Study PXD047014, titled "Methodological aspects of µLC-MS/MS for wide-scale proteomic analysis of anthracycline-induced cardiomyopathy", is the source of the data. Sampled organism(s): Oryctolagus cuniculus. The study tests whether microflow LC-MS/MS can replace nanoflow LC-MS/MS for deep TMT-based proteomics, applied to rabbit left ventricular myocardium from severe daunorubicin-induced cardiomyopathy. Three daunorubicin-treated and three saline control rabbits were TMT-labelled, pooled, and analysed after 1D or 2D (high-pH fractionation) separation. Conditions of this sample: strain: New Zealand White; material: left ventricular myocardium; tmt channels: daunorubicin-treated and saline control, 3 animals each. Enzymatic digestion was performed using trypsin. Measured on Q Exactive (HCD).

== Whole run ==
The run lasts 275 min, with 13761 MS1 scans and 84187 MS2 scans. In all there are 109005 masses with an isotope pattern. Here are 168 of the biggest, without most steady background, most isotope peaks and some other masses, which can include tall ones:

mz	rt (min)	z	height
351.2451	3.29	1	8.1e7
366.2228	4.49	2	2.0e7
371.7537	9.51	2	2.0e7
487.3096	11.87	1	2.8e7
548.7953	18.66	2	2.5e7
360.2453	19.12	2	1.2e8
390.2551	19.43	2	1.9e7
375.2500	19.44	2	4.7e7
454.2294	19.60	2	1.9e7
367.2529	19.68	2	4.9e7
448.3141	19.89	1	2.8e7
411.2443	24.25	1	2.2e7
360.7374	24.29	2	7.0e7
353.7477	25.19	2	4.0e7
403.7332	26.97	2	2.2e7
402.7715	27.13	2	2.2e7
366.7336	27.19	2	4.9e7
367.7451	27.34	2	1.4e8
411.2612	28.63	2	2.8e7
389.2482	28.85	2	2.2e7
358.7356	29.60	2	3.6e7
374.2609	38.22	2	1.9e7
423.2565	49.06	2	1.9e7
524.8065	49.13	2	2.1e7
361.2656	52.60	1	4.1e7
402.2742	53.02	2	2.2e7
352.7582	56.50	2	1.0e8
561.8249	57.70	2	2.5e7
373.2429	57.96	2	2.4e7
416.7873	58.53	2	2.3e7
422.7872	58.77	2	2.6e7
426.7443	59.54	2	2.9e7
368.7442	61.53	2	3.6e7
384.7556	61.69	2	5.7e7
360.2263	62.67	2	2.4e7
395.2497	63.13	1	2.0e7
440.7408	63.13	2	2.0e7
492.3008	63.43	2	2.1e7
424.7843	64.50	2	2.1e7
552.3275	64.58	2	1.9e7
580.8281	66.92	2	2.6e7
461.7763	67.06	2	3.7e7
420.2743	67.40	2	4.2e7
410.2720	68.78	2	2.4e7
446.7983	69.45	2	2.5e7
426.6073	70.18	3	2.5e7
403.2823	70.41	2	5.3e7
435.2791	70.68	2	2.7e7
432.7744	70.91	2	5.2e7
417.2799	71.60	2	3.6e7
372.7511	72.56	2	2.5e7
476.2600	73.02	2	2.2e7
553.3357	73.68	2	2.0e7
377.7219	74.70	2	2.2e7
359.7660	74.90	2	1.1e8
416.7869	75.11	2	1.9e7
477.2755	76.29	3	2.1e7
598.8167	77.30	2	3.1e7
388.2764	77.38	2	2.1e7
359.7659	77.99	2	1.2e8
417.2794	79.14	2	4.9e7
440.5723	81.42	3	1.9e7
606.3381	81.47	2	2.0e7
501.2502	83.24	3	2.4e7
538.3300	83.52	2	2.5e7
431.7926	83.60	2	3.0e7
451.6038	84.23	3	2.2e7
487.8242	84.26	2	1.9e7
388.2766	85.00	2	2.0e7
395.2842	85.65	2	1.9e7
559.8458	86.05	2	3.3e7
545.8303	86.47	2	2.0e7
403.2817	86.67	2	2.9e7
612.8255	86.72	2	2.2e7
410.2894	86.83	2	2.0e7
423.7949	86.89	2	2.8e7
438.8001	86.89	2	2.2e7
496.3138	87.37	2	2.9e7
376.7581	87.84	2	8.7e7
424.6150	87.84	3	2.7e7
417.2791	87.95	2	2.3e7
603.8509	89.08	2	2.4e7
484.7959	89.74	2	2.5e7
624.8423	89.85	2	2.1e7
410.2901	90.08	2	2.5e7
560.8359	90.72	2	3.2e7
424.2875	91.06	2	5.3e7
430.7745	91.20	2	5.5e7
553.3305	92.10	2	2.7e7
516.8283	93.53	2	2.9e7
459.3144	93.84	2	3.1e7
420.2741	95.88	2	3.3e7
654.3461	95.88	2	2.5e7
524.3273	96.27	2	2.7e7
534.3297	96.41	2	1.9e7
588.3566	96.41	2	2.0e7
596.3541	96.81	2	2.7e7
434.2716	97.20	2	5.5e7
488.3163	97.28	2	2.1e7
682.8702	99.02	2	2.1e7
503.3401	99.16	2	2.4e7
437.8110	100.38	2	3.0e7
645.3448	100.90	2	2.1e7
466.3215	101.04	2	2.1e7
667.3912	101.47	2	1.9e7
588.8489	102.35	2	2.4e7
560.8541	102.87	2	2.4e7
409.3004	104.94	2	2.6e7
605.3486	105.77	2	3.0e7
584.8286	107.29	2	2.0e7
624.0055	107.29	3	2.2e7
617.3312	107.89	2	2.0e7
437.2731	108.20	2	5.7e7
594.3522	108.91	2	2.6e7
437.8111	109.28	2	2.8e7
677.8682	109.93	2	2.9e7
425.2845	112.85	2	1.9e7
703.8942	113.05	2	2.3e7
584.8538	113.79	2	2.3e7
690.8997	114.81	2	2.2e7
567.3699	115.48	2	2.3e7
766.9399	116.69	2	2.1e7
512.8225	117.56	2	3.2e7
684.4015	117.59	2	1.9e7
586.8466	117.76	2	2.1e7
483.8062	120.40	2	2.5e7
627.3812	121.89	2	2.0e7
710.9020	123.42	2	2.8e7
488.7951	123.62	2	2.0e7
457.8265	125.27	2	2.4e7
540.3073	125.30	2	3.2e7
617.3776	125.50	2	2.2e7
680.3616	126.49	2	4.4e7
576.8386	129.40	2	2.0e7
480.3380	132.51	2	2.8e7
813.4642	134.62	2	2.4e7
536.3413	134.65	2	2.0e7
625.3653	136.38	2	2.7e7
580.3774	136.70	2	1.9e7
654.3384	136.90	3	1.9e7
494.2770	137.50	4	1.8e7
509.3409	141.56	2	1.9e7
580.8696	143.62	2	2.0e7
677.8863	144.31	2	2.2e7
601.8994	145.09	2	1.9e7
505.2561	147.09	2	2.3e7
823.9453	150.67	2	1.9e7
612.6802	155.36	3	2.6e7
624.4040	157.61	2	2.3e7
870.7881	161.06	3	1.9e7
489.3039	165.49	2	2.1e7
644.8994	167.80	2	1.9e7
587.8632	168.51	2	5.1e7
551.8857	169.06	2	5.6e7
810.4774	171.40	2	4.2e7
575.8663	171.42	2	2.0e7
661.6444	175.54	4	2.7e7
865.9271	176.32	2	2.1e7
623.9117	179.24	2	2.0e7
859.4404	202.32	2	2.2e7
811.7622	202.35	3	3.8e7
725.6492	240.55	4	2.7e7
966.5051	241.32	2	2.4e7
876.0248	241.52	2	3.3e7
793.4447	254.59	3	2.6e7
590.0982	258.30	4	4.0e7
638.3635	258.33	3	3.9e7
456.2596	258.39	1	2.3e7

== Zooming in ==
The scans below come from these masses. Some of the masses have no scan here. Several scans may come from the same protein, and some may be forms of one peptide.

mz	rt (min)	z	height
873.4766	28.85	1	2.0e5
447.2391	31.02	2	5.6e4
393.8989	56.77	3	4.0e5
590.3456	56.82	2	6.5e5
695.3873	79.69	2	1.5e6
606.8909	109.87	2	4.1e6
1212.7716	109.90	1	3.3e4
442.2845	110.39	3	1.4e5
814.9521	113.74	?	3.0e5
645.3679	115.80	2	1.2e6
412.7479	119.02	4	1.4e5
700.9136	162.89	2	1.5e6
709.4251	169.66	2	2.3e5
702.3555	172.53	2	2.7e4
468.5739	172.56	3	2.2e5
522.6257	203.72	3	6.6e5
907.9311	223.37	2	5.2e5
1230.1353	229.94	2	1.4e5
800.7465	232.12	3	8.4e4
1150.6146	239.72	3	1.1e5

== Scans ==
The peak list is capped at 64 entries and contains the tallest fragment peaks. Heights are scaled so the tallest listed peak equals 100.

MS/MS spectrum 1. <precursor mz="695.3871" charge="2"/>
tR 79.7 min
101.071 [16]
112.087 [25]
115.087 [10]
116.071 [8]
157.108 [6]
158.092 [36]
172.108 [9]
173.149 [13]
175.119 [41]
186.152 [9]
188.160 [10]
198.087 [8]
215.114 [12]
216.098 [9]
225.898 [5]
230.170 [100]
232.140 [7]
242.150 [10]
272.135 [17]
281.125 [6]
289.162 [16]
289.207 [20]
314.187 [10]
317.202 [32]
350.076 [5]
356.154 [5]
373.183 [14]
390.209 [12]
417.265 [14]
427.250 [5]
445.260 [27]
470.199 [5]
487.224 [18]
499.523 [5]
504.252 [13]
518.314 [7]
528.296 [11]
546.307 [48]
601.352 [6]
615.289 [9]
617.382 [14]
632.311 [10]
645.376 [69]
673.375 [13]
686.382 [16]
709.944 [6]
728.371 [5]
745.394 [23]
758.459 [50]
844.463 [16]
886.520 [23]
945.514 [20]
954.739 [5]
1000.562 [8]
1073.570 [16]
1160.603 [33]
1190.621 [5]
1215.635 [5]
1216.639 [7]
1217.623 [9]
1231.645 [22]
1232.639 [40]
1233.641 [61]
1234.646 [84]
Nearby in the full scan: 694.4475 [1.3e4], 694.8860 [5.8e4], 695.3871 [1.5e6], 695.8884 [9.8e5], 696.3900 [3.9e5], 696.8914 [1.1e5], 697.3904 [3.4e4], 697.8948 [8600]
Assignments:
* 175.119 = y1 +R
* 232.140 = y2 +G
* 289.162 = y3 +G
* 390.209 = y4 +T
* 504.252 = y5 +N
* 632.311 = y6 +Q
* 745.394 = y7 +L
* 844.463 = y8 +V
* 945.514 = y9 +T
* 1073.570 = y10 +Q
* 317.202 = b1 +[+229.1629]-S
* 445.260 = b2 +Q
* 546.307 = b3 +T
* 645.376 = b4 +V
* 758.459 = b5 +L
* 886.520 = b6 +Q
* 1000.562 = b7 +N
* 157.108 = y1-H2O
* 158.092 = y1-NH3
* 215.114 = y2-NH3
* 272.135 = y3-NH3
* 373.183 = y4-NH3
* 487.224 = y5-NH3
* 615.289 = y6-NH3
* 728.371 = y7-NH3
* 427.250 = b2-H2O
* 528.296 = b3-H2O
* 289.207 = a1
* 417.265 = a2
* 518.314 = a3
* 617.382 = a4
* 686.382 = precursor-H2O^2
* 198.087 = int(NT-H2O)
* 216.098 = int(NT)
* 242.150 = int(LQ)
* 101.071 = imm(Q)
* 112.087 = imm(R-NH3)
* 230.170 = tag ion
Putative peptide: [+229.1629]-SQTVLQNTGGR
Confidence in the match: 99%

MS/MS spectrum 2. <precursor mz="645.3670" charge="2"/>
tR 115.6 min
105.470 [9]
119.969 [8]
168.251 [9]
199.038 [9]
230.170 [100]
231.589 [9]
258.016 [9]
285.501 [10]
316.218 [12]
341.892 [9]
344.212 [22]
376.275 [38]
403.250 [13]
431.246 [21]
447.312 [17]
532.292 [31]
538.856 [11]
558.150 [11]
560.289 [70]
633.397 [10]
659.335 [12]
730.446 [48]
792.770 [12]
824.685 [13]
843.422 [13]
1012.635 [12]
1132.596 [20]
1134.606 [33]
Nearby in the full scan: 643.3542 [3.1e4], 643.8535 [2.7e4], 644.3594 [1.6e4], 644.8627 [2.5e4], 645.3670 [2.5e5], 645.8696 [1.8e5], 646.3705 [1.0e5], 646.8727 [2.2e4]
Assignments:
* 376.275 = y1 +K[+229.1629]
* 447.312 = y2 +A
* 633.397 = y3 +W
* 730.446 = y4 +P
* 344.212 = b1 +[+229.1629]-N
* 431.246 = b2 +S
* 560.289 = b3 +E
* 843.422 = b5 +PW
* 316.218 = a1
* 403.250 = a2
* 532.292 = a3
* 230.170 = tag ion
Putative peptide: [+229.1629]-NSEPWAK[+229.1629]
Confidence in the match: 99%

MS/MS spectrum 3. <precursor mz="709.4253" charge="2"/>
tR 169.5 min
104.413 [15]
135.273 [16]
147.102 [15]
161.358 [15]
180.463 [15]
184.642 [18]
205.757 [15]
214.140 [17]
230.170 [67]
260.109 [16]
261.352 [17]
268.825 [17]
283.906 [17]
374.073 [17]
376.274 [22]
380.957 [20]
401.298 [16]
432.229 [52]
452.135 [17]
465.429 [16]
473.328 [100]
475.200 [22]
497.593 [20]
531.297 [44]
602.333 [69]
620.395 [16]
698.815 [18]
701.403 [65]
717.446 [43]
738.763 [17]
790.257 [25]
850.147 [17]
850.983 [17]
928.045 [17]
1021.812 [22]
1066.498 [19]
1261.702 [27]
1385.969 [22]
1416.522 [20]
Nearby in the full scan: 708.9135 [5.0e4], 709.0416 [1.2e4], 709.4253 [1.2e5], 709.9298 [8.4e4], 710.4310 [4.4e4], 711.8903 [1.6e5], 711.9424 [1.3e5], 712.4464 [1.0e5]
Assignments:
* 376.274 = y1 +K[+229.1629]
* 473.328 = y2 +P
* 620.395 = y3 +F
* 717.446 = y4 +P
* 432.229 = b2 +[+229.1629]-SD
* 531.297 = b3 +V
* 602.333 = b4 +A
* 701.403 = b5 +V
* 230.170 = tag ion
Putative peptide: [+229.1629]-SDVAVPFPK[+229.1629]
Confidence in the match: 99%

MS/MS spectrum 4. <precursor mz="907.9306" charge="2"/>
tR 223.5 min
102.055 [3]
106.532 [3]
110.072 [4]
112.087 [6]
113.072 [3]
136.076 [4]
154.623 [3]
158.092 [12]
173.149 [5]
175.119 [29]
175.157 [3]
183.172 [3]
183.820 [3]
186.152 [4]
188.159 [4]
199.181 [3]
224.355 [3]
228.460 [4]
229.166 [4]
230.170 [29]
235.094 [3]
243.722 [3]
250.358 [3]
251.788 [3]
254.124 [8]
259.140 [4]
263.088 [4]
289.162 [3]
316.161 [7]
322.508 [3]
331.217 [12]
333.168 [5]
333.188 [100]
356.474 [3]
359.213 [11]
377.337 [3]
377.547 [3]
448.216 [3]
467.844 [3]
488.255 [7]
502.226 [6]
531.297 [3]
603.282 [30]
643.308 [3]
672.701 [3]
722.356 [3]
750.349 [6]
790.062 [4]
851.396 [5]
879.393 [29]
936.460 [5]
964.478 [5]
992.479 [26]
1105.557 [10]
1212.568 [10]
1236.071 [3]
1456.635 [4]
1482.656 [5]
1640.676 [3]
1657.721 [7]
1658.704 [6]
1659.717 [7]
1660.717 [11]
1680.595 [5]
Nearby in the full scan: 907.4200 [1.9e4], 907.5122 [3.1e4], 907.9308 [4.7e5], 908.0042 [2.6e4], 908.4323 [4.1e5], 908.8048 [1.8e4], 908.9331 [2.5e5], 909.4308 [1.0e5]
Assignments:
* 175.119 = y1 +R
* 333.188 = y3 +GT
* 448.216 = y4 +D
* 936.460 = y8
* 1212.568 = y10 +FE
* 1456.635 = y12 +ED
* 359.213 = b1 +[+229.1629]-E
* 488.255 = b2 +E
* 603.282 = b3 +D
* 750.349 = b4 +F
* 879.393 = b5 +E
* 992.479 = b6 +L
* 1105.557 = b7 +L
* 1482.656 = b10 +C[+45.9877]LD
* 158.092 = y1-NH3
* 259.140 = y2-NH3
* 316.161 = y3-NH3
* 331.217 = a1
* 722.356 = a4
* 851.396 = a5
* 964.478 = a6
* 235.094 = int(LC[+45.9877]-CO)
* 263.088 = int(LC[+45.9877])
* 102.055 = imm(E)
* 112.087 = imm(R-NH3)
* 230.170 = tag ion
Putative peptide: [+229.1629]-EEDFELLC[+45.9877]LDGTR
Confidence in the match: 99%

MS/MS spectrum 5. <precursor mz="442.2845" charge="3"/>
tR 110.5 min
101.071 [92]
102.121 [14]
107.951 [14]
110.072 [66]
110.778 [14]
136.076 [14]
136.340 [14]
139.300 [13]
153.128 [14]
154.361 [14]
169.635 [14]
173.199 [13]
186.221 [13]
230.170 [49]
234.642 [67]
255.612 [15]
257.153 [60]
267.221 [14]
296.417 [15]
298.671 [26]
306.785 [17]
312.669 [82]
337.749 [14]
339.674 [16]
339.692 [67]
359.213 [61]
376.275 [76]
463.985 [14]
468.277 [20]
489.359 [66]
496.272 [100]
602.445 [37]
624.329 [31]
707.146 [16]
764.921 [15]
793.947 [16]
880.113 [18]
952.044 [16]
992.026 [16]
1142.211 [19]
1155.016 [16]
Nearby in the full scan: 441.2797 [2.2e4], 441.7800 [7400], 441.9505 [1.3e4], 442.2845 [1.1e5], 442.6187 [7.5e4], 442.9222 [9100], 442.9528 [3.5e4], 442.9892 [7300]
Assignments:
* 376.275 = y1 +K[+229.1629]
* 489.359 = y2 +I
* 602.445 = y3 +L
* 359.213 = b1 +[+229.1629]-E
* 496.272 = b2 +H
* 624.329 = b3 +Q
* 312.669 = b3^2
* 468.277 = a2
* 101.071 = imm(Q)
* 110.072 = imm(H)
* 230.170 = tag ion
Putative peptide: [+229.1629]-EHQVLIK[+229.1629]
Confidence in the match: 85%

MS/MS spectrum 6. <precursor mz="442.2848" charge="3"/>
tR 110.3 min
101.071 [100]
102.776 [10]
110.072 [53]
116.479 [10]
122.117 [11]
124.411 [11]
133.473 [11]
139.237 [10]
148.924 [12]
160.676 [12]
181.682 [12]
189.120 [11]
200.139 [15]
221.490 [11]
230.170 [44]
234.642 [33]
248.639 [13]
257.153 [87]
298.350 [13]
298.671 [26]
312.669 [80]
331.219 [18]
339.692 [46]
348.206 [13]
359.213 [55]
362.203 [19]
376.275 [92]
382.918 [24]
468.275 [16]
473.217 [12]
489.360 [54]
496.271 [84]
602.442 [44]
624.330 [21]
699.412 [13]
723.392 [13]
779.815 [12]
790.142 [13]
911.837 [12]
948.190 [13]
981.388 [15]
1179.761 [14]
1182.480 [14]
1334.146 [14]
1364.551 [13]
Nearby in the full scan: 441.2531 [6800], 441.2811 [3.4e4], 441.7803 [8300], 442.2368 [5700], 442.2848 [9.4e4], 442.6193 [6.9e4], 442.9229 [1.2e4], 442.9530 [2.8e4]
Same precursor as scan 5 and at about the same time. Shared peaks include scan 5's b1, b2, b3, b3^2, y1, y2 and y3.
Assignments:
* 376.275 = y1 +K[+229.1629]
* 489.360 = y2 +I
* 602.442 = y3 +L
* 359.213 = b1 +[+229.1629]-E
* 496.271 = b2 +H
* 248.639 = b2^2
* 624.330 = b3 +Q
* 312.669 = b3^2
* 723.392 = b4 +V
* 362.203 = b4^2
* 331.219 = a1
* 468.275 = a2
* 101.071 = imm(Q)
* 110.072 = imm(H)
* 230.170 = tag ion
Putative peptide: [+229.1629]-EHQVLIK[+229.1629]
Confidence in the match: 90%

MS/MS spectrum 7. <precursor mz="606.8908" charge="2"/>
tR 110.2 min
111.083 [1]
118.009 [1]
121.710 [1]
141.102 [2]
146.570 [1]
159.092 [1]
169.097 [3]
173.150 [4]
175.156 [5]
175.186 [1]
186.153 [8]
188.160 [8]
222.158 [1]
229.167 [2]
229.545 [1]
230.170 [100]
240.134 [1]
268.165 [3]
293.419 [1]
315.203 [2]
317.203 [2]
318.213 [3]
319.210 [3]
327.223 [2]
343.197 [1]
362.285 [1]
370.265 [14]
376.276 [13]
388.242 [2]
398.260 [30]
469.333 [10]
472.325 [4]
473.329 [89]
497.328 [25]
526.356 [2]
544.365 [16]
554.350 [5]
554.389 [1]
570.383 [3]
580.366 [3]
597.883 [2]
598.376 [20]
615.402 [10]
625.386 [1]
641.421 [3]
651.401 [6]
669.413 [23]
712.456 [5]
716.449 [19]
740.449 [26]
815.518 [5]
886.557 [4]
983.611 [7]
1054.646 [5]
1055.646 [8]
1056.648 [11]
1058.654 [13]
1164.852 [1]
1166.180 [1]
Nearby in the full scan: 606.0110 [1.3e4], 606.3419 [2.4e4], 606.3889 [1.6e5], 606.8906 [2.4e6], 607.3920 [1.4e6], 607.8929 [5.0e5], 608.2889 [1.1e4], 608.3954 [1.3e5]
Assignments:
* 376.276 = y1 +K[+229.1629]
* 473.329 = y2 +P
* 544.365 = y3 +A
* 615.402 = y4 +A
* 716.449 = y5 +T
* 815.518 = y6 +V
* 886.557 = y7 +A
* 327.223 = b1 +[+229.1629]-P
* 398.260 = b2 +A
* 497.328 = b3 +V
* 598.376 = b4 +T
* 669.413 = b5 +A
* 740.449 = b6 +A
* 526.356 = y3-H2O
* 580.366 = b4-H2O
* 651.401 = b5-H2O
* 370.265 = a2
* 469.333 = a3
* 570.383 = a4
* 641.421 = a5
* 712.456 = a6
* 597.883 = precursor-H2O^2
* 141.102 = int(AP-CO)
* 169.097 = int(AP)
* 240.134 = int(AAP)
* 343.197 = int(AVTA)
* 230.170 = tag ion
Putative peptide: [+229.1629]-PAVTAAPK[+229.1629]
Confidence in the match: 90%

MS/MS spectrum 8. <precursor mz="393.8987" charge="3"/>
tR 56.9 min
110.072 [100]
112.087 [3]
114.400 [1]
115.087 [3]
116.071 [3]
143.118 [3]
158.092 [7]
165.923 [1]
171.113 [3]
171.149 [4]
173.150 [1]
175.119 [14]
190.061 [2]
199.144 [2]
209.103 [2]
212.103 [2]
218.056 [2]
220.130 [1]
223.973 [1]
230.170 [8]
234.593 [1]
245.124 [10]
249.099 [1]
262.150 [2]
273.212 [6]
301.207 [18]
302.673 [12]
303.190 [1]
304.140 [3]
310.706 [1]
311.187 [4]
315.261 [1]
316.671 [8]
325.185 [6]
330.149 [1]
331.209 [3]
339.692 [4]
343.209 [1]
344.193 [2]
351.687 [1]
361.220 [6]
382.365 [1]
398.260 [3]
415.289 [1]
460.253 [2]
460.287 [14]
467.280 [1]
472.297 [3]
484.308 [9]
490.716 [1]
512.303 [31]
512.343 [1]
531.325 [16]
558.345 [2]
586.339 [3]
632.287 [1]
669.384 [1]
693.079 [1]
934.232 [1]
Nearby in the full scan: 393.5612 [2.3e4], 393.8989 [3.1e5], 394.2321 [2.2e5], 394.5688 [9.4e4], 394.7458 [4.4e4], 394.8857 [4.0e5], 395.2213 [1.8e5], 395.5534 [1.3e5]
Assignments:
* 175.119 = y1 +R
* 262.150 = y2 +S
* 361.220 = y3 +V
* 460.287 = y4 +V
* 531.325 = y5 +A
* 301.207 = b1 +[+229.1629]-A
* 398.260 = b2 +P
* 512.303 = b3 +N
* 325.185 = b4^2 +H
* 158.092 = y1-NH3
* 245.124 = y2-NH3
* 343.209 = y3-H2O
* 344.193 = y3-NH3
* 316.671 = b4-NH3^2
* 273.212 = a1
* 484.308 = a3
* 143.118 = int(AV-CO)
* 171.113 = int(AV)
* 171.149 = int(VV-CO)
* 199.144 = int(VV)
* 209.103 = int(HA)
* 212.103 = int(PN)
* 110.072 = imm(H)
* 112.087 = imm(R-NH3)
* 230.170 = tag ion
Putative peptide: [+229.1629]-APNHAVVSR
Confidence in the match: 99%

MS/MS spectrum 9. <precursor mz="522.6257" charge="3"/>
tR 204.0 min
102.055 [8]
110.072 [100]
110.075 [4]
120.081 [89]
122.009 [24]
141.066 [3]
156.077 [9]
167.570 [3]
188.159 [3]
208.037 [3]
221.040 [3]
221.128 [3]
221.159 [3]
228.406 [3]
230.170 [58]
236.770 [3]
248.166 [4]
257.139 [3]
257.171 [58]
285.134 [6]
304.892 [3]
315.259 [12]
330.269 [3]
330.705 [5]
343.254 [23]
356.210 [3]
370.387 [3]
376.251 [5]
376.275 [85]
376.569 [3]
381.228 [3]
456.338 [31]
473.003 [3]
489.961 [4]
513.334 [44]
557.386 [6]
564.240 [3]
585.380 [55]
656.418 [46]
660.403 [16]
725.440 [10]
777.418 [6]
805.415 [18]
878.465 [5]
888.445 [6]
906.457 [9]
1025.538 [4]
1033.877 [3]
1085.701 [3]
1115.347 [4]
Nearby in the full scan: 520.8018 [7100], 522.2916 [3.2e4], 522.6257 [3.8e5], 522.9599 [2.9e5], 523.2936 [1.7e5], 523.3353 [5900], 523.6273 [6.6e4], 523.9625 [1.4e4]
Assignments:
* 376.275 = y1 +K[+229.1629]
* 513.334 = y2 +H
* 257.171 = y2^2
* 660.403 = y3 +F
* 330.705 = y3^2
* 381.228 = y4^2 +T
* 343.254 = b1 +[+229.1629]-L
* 456.338 = b2 +L
* 585.380 = b3 +E
* 656.418 = b4 +A
* 805.415 = b5 +C[+45.9877]
* 906.457 = b6 +T
* 888.445 = b6-H2O
* 315.259 = a1
* 557.386 = a3
* 777.418 = a5
* 878.465 = a6
* 221.040 = int(AC[+45.9877])
* 257.139 = int(FH-CO)
* 285.134 = int(FH)
* 102.055 = imm(E)
* 110.072 = imm(H)
* 120.081 = imm(F)
* 230.170 = tag ion
Putative peptide: [+229.1629]-LLEAC[+45.9877]TFHK[+229.1629]
Confidence in the match: 99%

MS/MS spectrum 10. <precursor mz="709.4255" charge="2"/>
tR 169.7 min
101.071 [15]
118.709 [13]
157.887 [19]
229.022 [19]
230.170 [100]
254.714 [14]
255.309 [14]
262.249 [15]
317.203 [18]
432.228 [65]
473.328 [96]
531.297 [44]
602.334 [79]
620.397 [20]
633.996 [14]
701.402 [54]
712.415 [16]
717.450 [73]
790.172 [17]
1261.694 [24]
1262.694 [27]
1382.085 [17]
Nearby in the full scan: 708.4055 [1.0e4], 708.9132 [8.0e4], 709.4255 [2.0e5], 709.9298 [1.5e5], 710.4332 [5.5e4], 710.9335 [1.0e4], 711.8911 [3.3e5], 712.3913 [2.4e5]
The same precursor as scan 3 and at about the same time. The peaks in common include scan 3's b2, b3, b4, b5, y2, y3 and y4.
Assignments:
* 473.328 = y2 +PK[+229.1629]
* 620.397 = y3 +F
* 717.450 = y4 +P
* 317.203 = b1 +[+229.1629]-S
* 432.228 = b2 +D
* 531.297 = b3 +V
* 602.334 = b4 +A
* 701.402 = b5 +V
* 230.170 = tag ion
Putative peptide: [+229.1629]-SDVAVPFPK[+229.1629]
Confidence in the match: 99%

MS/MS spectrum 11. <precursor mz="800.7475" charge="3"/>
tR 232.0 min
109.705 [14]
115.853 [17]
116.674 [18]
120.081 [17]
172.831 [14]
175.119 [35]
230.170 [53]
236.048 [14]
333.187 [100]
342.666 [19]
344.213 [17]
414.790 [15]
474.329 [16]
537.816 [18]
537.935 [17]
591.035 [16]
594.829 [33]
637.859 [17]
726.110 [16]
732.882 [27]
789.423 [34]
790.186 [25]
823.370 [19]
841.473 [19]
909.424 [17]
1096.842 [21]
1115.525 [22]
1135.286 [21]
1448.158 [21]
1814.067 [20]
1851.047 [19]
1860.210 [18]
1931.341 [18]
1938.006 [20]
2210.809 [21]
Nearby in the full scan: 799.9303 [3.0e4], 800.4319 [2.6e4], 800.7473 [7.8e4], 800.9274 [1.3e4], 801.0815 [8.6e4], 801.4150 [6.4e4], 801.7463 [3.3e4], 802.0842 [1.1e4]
Assignments:
* 175.119 = y1 +R
* 333.187 = y3 +GT
* 823.370 = y7
* 594.829 = b6^2
* 732.882 = b8^2 +FE
* 789.423 = b9^2 +L
* 120.081 = imm(F)
* 230.170 = tag ion
Putative peptide: [+229.1629]-DLK[+229.1629]EEDFELLC[+45.9877]LDGTR
Confidence in the match: 90%

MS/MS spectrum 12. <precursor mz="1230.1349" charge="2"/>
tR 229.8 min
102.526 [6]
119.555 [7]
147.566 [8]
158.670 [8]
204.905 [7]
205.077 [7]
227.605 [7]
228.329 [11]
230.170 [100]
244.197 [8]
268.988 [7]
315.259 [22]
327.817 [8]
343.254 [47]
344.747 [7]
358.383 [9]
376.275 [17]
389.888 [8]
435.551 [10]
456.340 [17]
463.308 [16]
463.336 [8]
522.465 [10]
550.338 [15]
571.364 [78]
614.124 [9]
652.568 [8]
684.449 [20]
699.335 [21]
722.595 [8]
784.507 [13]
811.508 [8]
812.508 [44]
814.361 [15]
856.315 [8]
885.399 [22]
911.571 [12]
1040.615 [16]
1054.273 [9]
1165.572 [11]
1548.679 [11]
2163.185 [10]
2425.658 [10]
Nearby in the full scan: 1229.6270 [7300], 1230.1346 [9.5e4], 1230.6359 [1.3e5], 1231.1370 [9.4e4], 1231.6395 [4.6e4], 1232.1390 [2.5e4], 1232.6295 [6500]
Assignments:
* 376.275 = y1 +K[+229.1629]
* 463.308 = y2 +S
* 550.338 = y3 +S
* 699.335 = y4 +C[+45.9877]
* 814.361 = y5 +D
* 885.399 = y6 +A
* 1548.679 = y12
* 343.254 = b1 +[+229.1629]-L
* 456.340 = b2 +L
* 571.364 = b3 +D
* 684.449 = b4 +L
* 812.508 = b5 +Q
* 911.571 = b6 +V
* 1040.615 = b7 +E
* 315.259 = a1
* 784.507 = a5
* 230.170 = tag ion
Putative peptide: [+229.1629]-LLDLQVEYGNTVADC[+45.9877]SSK[+229.1629]
Confidence in the match: 99%

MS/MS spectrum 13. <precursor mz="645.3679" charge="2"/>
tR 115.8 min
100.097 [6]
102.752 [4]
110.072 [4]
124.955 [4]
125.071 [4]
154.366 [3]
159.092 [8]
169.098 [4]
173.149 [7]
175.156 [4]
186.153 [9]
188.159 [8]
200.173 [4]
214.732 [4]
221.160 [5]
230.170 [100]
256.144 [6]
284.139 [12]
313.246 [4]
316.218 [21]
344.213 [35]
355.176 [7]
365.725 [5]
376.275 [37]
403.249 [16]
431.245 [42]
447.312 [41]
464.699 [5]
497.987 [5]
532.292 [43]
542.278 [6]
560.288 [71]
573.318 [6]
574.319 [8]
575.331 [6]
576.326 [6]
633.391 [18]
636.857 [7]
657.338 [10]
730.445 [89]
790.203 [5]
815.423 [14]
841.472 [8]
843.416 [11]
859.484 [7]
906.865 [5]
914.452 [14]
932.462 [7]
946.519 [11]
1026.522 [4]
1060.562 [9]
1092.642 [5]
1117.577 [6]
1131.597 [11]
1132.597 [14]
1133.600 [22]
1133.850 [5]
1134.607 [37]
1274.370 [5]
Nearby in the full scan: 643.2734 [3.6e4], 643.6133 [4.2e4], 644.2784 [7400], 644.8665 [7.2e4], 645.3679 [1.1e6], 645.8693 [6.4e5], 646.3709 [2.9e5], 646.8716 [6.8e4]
Same precursor as scan 2 and at about the same time. Shared peaks include that scan's b1, b2, b3, b5, y1, y2, y3 and y4.
Assignments:
* 376.275 = y1 +K[+229.1629]
* 447.312 = y2 +A
* 633.391 = y3 +W
* 730.445 = y4 +P
* 365.725 = y4^2
* 859.484 = y5 +E
* 946.519 = y6 +S
* 344.213 = b1 +[+229.1629]-N
* 431.245 = b2 +S
* 560.288 = b3 +E
* 657.338 = b4 +P
* 843.416 = b5 +W
* 914.452 = b6 +A
* 841.472 = y5-H2O
* 542.278 = b3-H2O
* 316.218 = a1
* 403.249 = a2
* 532.292 = a3
* 815.423 = a5
* 636.857 = precursor-NH3^2
* 256.144 = int(PW-CO)
* 284.139 = int(PW)
* 355.176 = int(PWA)
* 159.092 = imm(W)
* 230.170 = tag ion
Putative peptide: [+229.1629]-NSEPWAK[+229.1629]
Confidence in the match: 99%

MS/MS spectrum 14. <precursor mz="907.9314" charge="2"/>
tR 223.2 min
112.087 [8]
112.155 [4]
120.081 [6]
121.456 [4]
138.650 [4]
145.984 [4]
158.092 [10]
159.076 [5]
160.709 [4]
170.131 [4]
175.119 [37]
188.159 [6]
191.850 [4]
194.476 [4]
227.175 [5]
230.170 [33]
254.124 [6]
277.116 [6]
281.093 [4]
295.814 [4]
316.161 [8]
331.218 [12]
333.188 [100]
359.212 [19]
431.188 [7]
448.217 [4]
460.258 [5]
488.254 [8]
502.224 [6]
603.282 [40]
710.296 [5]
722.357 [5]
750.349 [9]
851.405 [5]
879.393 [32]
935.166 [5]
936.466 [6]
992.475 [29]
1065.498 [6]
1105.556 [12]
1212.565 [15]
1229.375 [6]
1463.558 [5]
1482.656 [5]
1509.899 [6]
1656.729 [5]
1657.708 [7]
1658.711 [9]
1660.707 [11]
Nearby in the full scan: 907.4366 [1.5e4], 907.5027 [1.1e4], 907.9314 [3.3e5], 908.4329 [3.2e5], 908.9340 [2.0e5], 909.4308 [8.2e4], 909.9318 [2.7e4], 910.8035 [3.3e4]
The same precursor as scan 4 and at about the same time. Recurring here: scan 4's b6, b7, b10, y1, y3, y4, y8 and y10.
Assignments:
* 175.119 = y1 +R
* 333.188 = y3 +GT
* 448.217 = y4 +D
* 710.296 = y6 +C[+45.9877]L
* 936.466 = y8 +LL
* 1065.498 = y9 +E
* 1212.565 = y10 +F
* 359.212 = b1 +[+229.1629]-E
* 488.254 = b2 +E
* 603.282 = b3 +D
* 750.349 = b4 +F
* 879.393 = b5 +E
* 992.475 = b6 +L
* 1105.556 = b7 +L
* 1482.656 = b10 +C[+45.9877]LD
* 158.092 = y1-NH3
* 316.161 = y3-NH3
* 431.188 = y4-NH3
* 331.218 = a1
* 460.258 = a2
* 722.357 = a4
* 159.076 = int(GT)
* 227.175 = int(LL)
* 277.116 = int(FE)
* 112.087 = imm(R-NH3)
* 120.081 = imm(F)
* 230.170 = tag ion
Putative peptide: [+229.1629]-EEDFELLC[+45.9877]LDGTR
Confidence in the match: 99%

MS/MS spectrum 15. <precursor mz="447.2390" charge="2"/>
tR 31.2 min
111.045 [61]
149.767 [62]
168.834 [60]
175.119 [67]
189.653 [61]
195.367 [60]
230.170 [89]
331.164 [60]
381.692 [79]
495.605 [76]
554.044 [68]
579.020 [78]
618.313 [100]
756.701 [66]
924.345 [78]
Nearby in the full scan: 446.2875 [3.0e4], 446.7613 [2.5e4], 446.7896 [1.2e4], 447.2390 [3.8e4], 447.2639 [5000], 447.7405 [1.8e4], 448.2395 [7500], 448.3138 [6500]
Assignments: no assignments
Putative peptide: no reliable match

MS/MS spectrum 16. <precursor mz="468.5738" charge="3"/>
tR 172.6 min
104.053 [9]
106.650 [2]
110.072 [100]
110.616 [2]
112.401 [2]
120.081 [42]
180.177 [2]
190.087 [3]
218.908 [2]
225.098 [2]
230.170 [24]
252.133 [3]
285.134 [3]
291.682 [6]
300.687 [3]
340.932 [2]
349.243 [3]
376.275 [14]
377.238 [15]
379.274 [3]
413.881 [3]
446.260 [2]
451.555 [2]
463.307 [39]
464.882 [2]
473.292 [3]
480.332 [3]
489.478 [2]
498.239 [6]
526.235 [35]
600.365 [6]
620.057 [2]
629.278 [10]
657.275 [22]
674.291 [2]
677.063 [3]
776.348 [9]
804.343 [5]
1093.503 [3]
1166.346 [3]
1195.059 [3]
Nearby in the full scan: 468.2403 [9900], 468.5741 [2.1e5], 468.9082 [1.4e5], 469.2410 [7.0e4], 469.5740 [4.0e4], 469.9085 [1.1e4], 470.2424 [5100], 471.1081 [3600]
Assignments:
* 376.275 = y1 +K[+229.1629]
* 463.307 = y2 +S
* 600.365 = y3 +H
* 300.687 = y3^2
* 377.238 = b1 +[+229.1629]-F
* 526.235 = b2 +C[+45.9877]
* 657.275 = b3 +M
* 804.343 = b4 +F
* 291.682 = y3-H2O^2
* 349.243 = a1
* 498.239 = a2
* 629.278 = a3
* 776.348 = a4
* 225.098 = int(HS)
* 285.134 = int(FH)
* 104.053 = imm(M)
* 110.072 = imm(H)
* 120.081 = imm(F)
* 230.170 = tag ion
Putative peptide: [+229.1629]-FC[+45.9877]MFHSK[+229.1629]
Confidence in the match: 99%

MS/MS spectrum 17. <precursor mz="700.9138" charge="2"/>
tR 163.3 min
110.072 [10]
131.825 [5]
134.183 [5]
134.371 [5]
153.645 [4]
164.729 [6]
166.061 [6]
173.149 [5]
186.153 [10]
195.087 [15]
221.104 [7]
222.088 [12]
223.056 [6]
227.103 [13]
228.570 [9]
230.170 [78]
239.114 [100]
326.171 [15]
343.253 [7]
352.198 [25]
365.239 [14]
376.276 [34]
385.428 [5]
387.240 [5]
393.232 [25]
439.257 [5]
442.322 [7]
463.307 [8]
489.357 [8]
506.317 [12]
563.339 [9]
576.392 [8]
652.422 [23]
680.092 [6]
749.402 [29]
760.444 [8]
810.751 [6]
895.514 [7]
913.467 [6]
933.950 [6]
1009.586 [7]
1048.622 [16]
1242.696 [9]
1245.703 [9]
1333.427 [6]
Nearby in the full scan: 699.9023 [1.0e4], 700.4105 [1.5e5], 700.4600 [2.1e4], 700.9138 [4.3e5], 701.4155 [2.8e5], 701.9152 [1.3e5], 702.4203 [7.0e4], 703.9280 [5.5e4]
Assignments:
* 376.276 = y1 +K[+229.1629]
* 489.357 = y2 +I
* 652.422 = y3 +Y
* 895.514 = y6 +GAD
* 393.232 = b1 +[+229.1629]-Y
* 506.317 = b2 +L
* 563.339 = b3 +G
* 749.402 = b5 +AD
* 439.257 = y6-H2O^2
* 365.239 = a1
* 230.170 = tag ion
Putative peptide: [+229.1629]-YLGADYIK[+229.1629]
Confidence in the match: 99%

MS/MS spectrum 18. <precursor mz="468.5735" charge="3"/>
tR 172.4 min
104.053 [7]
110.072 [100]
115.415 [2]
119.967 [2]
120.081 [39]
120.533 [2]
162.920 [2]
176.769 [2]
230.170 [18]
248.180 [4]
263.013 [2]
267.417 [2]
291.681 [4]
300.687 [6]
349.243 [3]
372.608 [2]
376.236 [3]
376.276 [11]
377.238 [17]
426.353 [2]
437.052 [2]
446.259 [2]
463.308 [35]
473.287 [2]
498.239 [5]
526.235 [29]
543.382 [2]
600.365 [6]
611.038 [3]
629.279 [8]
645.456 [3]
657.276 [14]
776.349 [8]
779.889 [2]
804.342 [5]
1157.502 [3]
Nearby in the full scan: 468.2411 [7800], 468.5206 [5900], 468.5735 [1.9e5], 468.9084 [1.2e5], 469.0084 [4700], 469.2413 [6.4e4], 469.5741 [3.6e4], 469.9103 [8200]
The same precursor as scan 16 and at about the same time. Recurring here: scan 16's b1, b2, b3, b4, y1, y2, y3 and y3^2.
Assignments:
* 376.276 = y1 +K[+229.1629]
* 463.308 = y2 +S
* 600.365 = y3 +H
* 300.687 = y3^2
* 377.238 = b1 +[+229.1629]-F
* 526.235 = b2 +C[+45.9877]
* 657.276 = b3 +M
* 804.342 = b4 +F
* 291.681 = y3-H2O^2
* 349.243 = a1
* 498.239 = a2
* 629.279 = a3
* 776.349 = a4
* 104.053 = imm(M)
* 110.072 = imm(H)
* 120.081 = imm(F)
* 230.170 = tag ion
Putative peptide: [+229.1629]-FC[+45.9877]MFHSK[+229.1629]
Confidence in the match: 99%

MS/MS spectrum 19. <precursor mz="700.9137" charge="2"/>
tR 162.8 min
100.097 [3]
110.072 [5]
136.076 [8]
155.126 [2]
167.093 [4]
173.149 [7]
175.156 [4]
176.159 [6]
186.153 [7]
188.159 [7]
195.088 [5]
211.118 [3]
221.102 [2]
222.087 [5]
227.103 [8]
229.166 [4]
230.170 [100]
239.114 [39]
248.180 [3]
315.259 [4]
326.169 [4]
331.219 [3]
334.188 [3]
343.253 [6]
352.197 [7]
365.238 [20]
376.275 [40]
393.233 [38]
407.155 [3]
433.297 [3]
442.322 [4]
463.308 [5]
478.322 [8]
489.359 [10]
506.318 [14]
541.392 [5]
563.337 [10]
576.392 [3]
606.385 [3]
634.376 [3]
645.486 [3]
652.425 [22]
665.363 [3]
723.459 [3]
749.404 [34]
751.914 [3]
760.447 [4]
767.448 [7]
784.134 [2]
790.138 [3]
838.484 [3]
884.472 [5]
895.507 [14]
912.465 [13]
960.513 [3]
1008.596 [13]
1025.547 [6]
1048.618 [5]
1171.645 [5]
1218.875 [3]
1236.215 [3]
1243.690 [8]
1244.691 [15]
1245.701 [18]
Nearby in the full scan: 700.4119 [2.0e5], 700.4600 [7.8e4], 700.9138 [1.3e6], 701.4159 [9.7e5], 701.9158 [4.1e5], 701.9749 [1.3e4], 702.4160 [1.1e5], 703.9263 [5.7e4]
Same precursor as scan 17 and at about the same time. Recurring here: that scan's b1, b2, b3, b5, y1, y2, y3 and y6.
Assignments:
* 376.275 = y1 +K[+229.1629]
* 489.359 = y2 +I
* 652.425 = y3 +Y
* 767.448 = y4 +D
* 838.484 = y5 +A
* 895.507 = y6 +G
* 1008.596 = y7 +L
* 393.233 = b1 +[+229.1629]-Y
* 506.318 = b2 +L
* 563.337 = b3 +G
* 634.376 = b4 +A
* 749.404 = b5 +D
* 912.465 = b6 +Y
* 1025.547 = b7 +I
* 365.238 = a1
* 478.322 = a2
* 606.385 = a4
* 884.472 = a6
* 407.155 = int(GADY)
* 136.076 = imm(Y)
* 230.170 = tag ion
Putative peptide: [+229.1629]-YLGADYIK[+229.1629]
Confidence in the match: 99%

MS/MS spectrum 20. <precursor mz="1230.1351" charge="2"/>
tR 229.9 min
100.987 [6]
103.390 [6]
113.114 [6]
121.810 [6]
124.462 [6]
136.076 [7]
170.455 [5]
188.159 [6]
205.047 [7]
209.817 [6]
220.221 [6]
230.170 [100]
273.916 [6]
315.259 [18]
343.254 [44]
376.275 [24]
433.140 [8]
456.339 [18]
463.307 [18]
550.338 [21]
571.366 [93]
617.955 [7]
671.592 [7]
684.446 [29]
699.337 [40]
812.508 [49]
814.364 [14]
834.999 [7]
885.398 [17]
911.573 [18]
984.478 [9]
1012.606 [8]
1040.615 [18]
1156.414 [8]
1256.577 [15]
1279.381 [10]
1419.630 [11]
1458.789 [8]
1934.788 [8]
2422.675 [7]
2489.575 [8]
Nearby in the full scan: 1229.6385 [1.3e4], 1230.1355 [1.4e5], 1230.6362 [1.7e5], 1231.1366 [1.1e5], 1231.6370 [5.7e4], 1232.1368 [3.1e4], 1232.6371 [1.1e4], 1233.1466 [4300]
The same precursor as scan 12 and at about the same time. Recurring here: scan 12's b6, b7, y1, y2, y3, y4, y5 and y6.
Assignments:
* 376.275 = y1 +K[+229.1629]
* 463.307 = y2 +S
* 550.338 = y3 +S
* 699.337 = y4 +C[+45.9877]
* 814.364 = y5 +D
* 885.398 = y6 +A
* 984.478 = y7 +V
* 1256.577 = y10 +GNT
* 1419.630 = y11 +Y
* 343.254 = b1 +[+229.1629]-L
* 456.339 = b2 +L
* 571.366 = b3 +D
* 684.446 = b4 +L
* 812.508 = b5 +Q
* 911.573 = b6 +V
* 1040.615 = b7 +E
* 315.259 = a1
* 136.076 = imm(Y)
* 230.170 = tag ion
Putative peptide: [+229.1629]-LLDLQVEYGNTVADC[+45.9877]SSK[+229.1629]
Confidence in the match: 99%

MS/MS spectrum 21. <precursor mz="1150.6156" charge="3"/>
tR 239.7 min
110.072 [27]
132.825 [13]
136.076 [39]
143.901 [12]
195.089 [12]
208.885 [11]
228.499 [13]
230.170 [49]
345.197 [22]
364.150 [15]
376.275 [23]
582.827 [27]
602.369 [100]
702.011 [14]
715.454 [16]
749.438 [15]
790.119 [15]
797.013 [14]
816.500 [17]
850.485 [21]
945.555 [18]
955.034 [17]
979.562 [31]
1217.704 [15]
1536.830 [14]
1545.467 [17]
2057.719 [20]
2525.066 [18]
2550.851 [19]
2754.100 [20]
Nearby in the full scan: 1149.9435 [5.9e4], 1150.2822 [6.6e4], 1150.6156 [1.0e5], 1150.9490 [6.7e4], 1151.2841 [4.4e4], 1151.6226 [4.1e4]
Assignments:
* 376.275 = y1 +K[+229.1629]
* 602.369 = y3 +PE
* 715.454 = y4 +L
* 816.500 = y5 +T
* 979.562 = y6 +Y
* 749.438 = b5
* 850.485 = b6 +T
* 945.555 = b7-H2O
* 364.150 = int(YAE)
* 110.072 = imm(H)
* 136.076 = imm(Y)
* 230.170 = tag ion
Putative peptide: [+229.1629]-VFTTATLSGGYAEYALAADHTVYTLPEK[+229.1629] via the M+2 peak
Confidence in the match: 90%

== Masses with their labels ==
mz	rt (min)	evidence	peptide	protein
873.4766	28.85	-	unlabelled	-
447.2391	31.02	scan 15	unlabelled	-
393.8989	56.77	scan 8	[+229.1629]-APNHAVVSR	TF
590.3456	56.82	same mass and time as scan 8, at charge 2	[+229.1629]-APNHAVVSR	TF
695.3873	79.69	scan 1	[+229.1629]-SQTVLQNTGGR	TF
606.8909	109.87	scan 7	[+229.1629]-PAVTAAPK[+229.1629]	-
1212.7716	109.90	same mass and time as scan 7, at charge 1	[+229.1629]-PAVTAAPK[+229.1629]	-
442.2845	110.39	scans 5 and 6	[+229.1629]-EHQVLIK[+229.1629]	CRYZ
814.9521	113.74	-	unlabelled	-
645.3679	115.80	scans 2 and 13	[+229.1629]-NSEPWAK[+229.1629]	TF
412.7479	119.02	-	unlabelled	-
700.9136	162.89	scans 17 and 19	[+229.1629]-YLGADYIK[+229.1629]	TF
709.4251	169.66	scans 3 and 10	[+229.1629]-SDVAVPFPK[+229.1629]	CRYZ
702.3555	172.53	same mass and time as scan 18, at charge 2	[+229.1629]-FC[+45.9877]MFHSK[+229.1629]	TF
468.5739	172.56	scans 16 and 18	[+229.1629]-FC[+45.9877]MFHSK[+229.1629]	TF
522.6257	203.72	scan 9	[+229.1629]-LLEAC[+45.9877]TFHK[+229.1629]	TF
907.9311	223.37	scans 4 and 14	[+229.1629]-EEDFELLC[+45.9877]LDGTR	TF
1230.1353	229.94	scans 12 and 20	[+229.1629]-LLDLQVEYGNTVADC[+45.9877]SSK[+229.1629]	TF
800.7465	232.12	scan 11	[+229.1629]-DLK[+229.1629]EEDFELLC[+45.9877]LDGTR	TF
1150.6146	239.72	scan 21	[+229.1629]-VFTTATLSGGYAEYALAADHTVYTLPEK[+229.1629] via the M+2 peak	CRYZ

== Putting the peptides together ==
- Scans 1, 2, 4, 8, 9, 11, 12, 13, 14, 16, 17, 18, 19 and 20: 9 peptides of Serotransferrin (TF, P19134). These scans cover residues 551-584, 598-606, 617-641, 666-673 and 686-694 of its 695 residues.
- Scans 3, 5, 6, 10 and 21: 3 peptides of Quinone oxidoreductase (CRYZ, G1SIW8). These scans cover residues 26-41 and 93-120 of its 329 residues.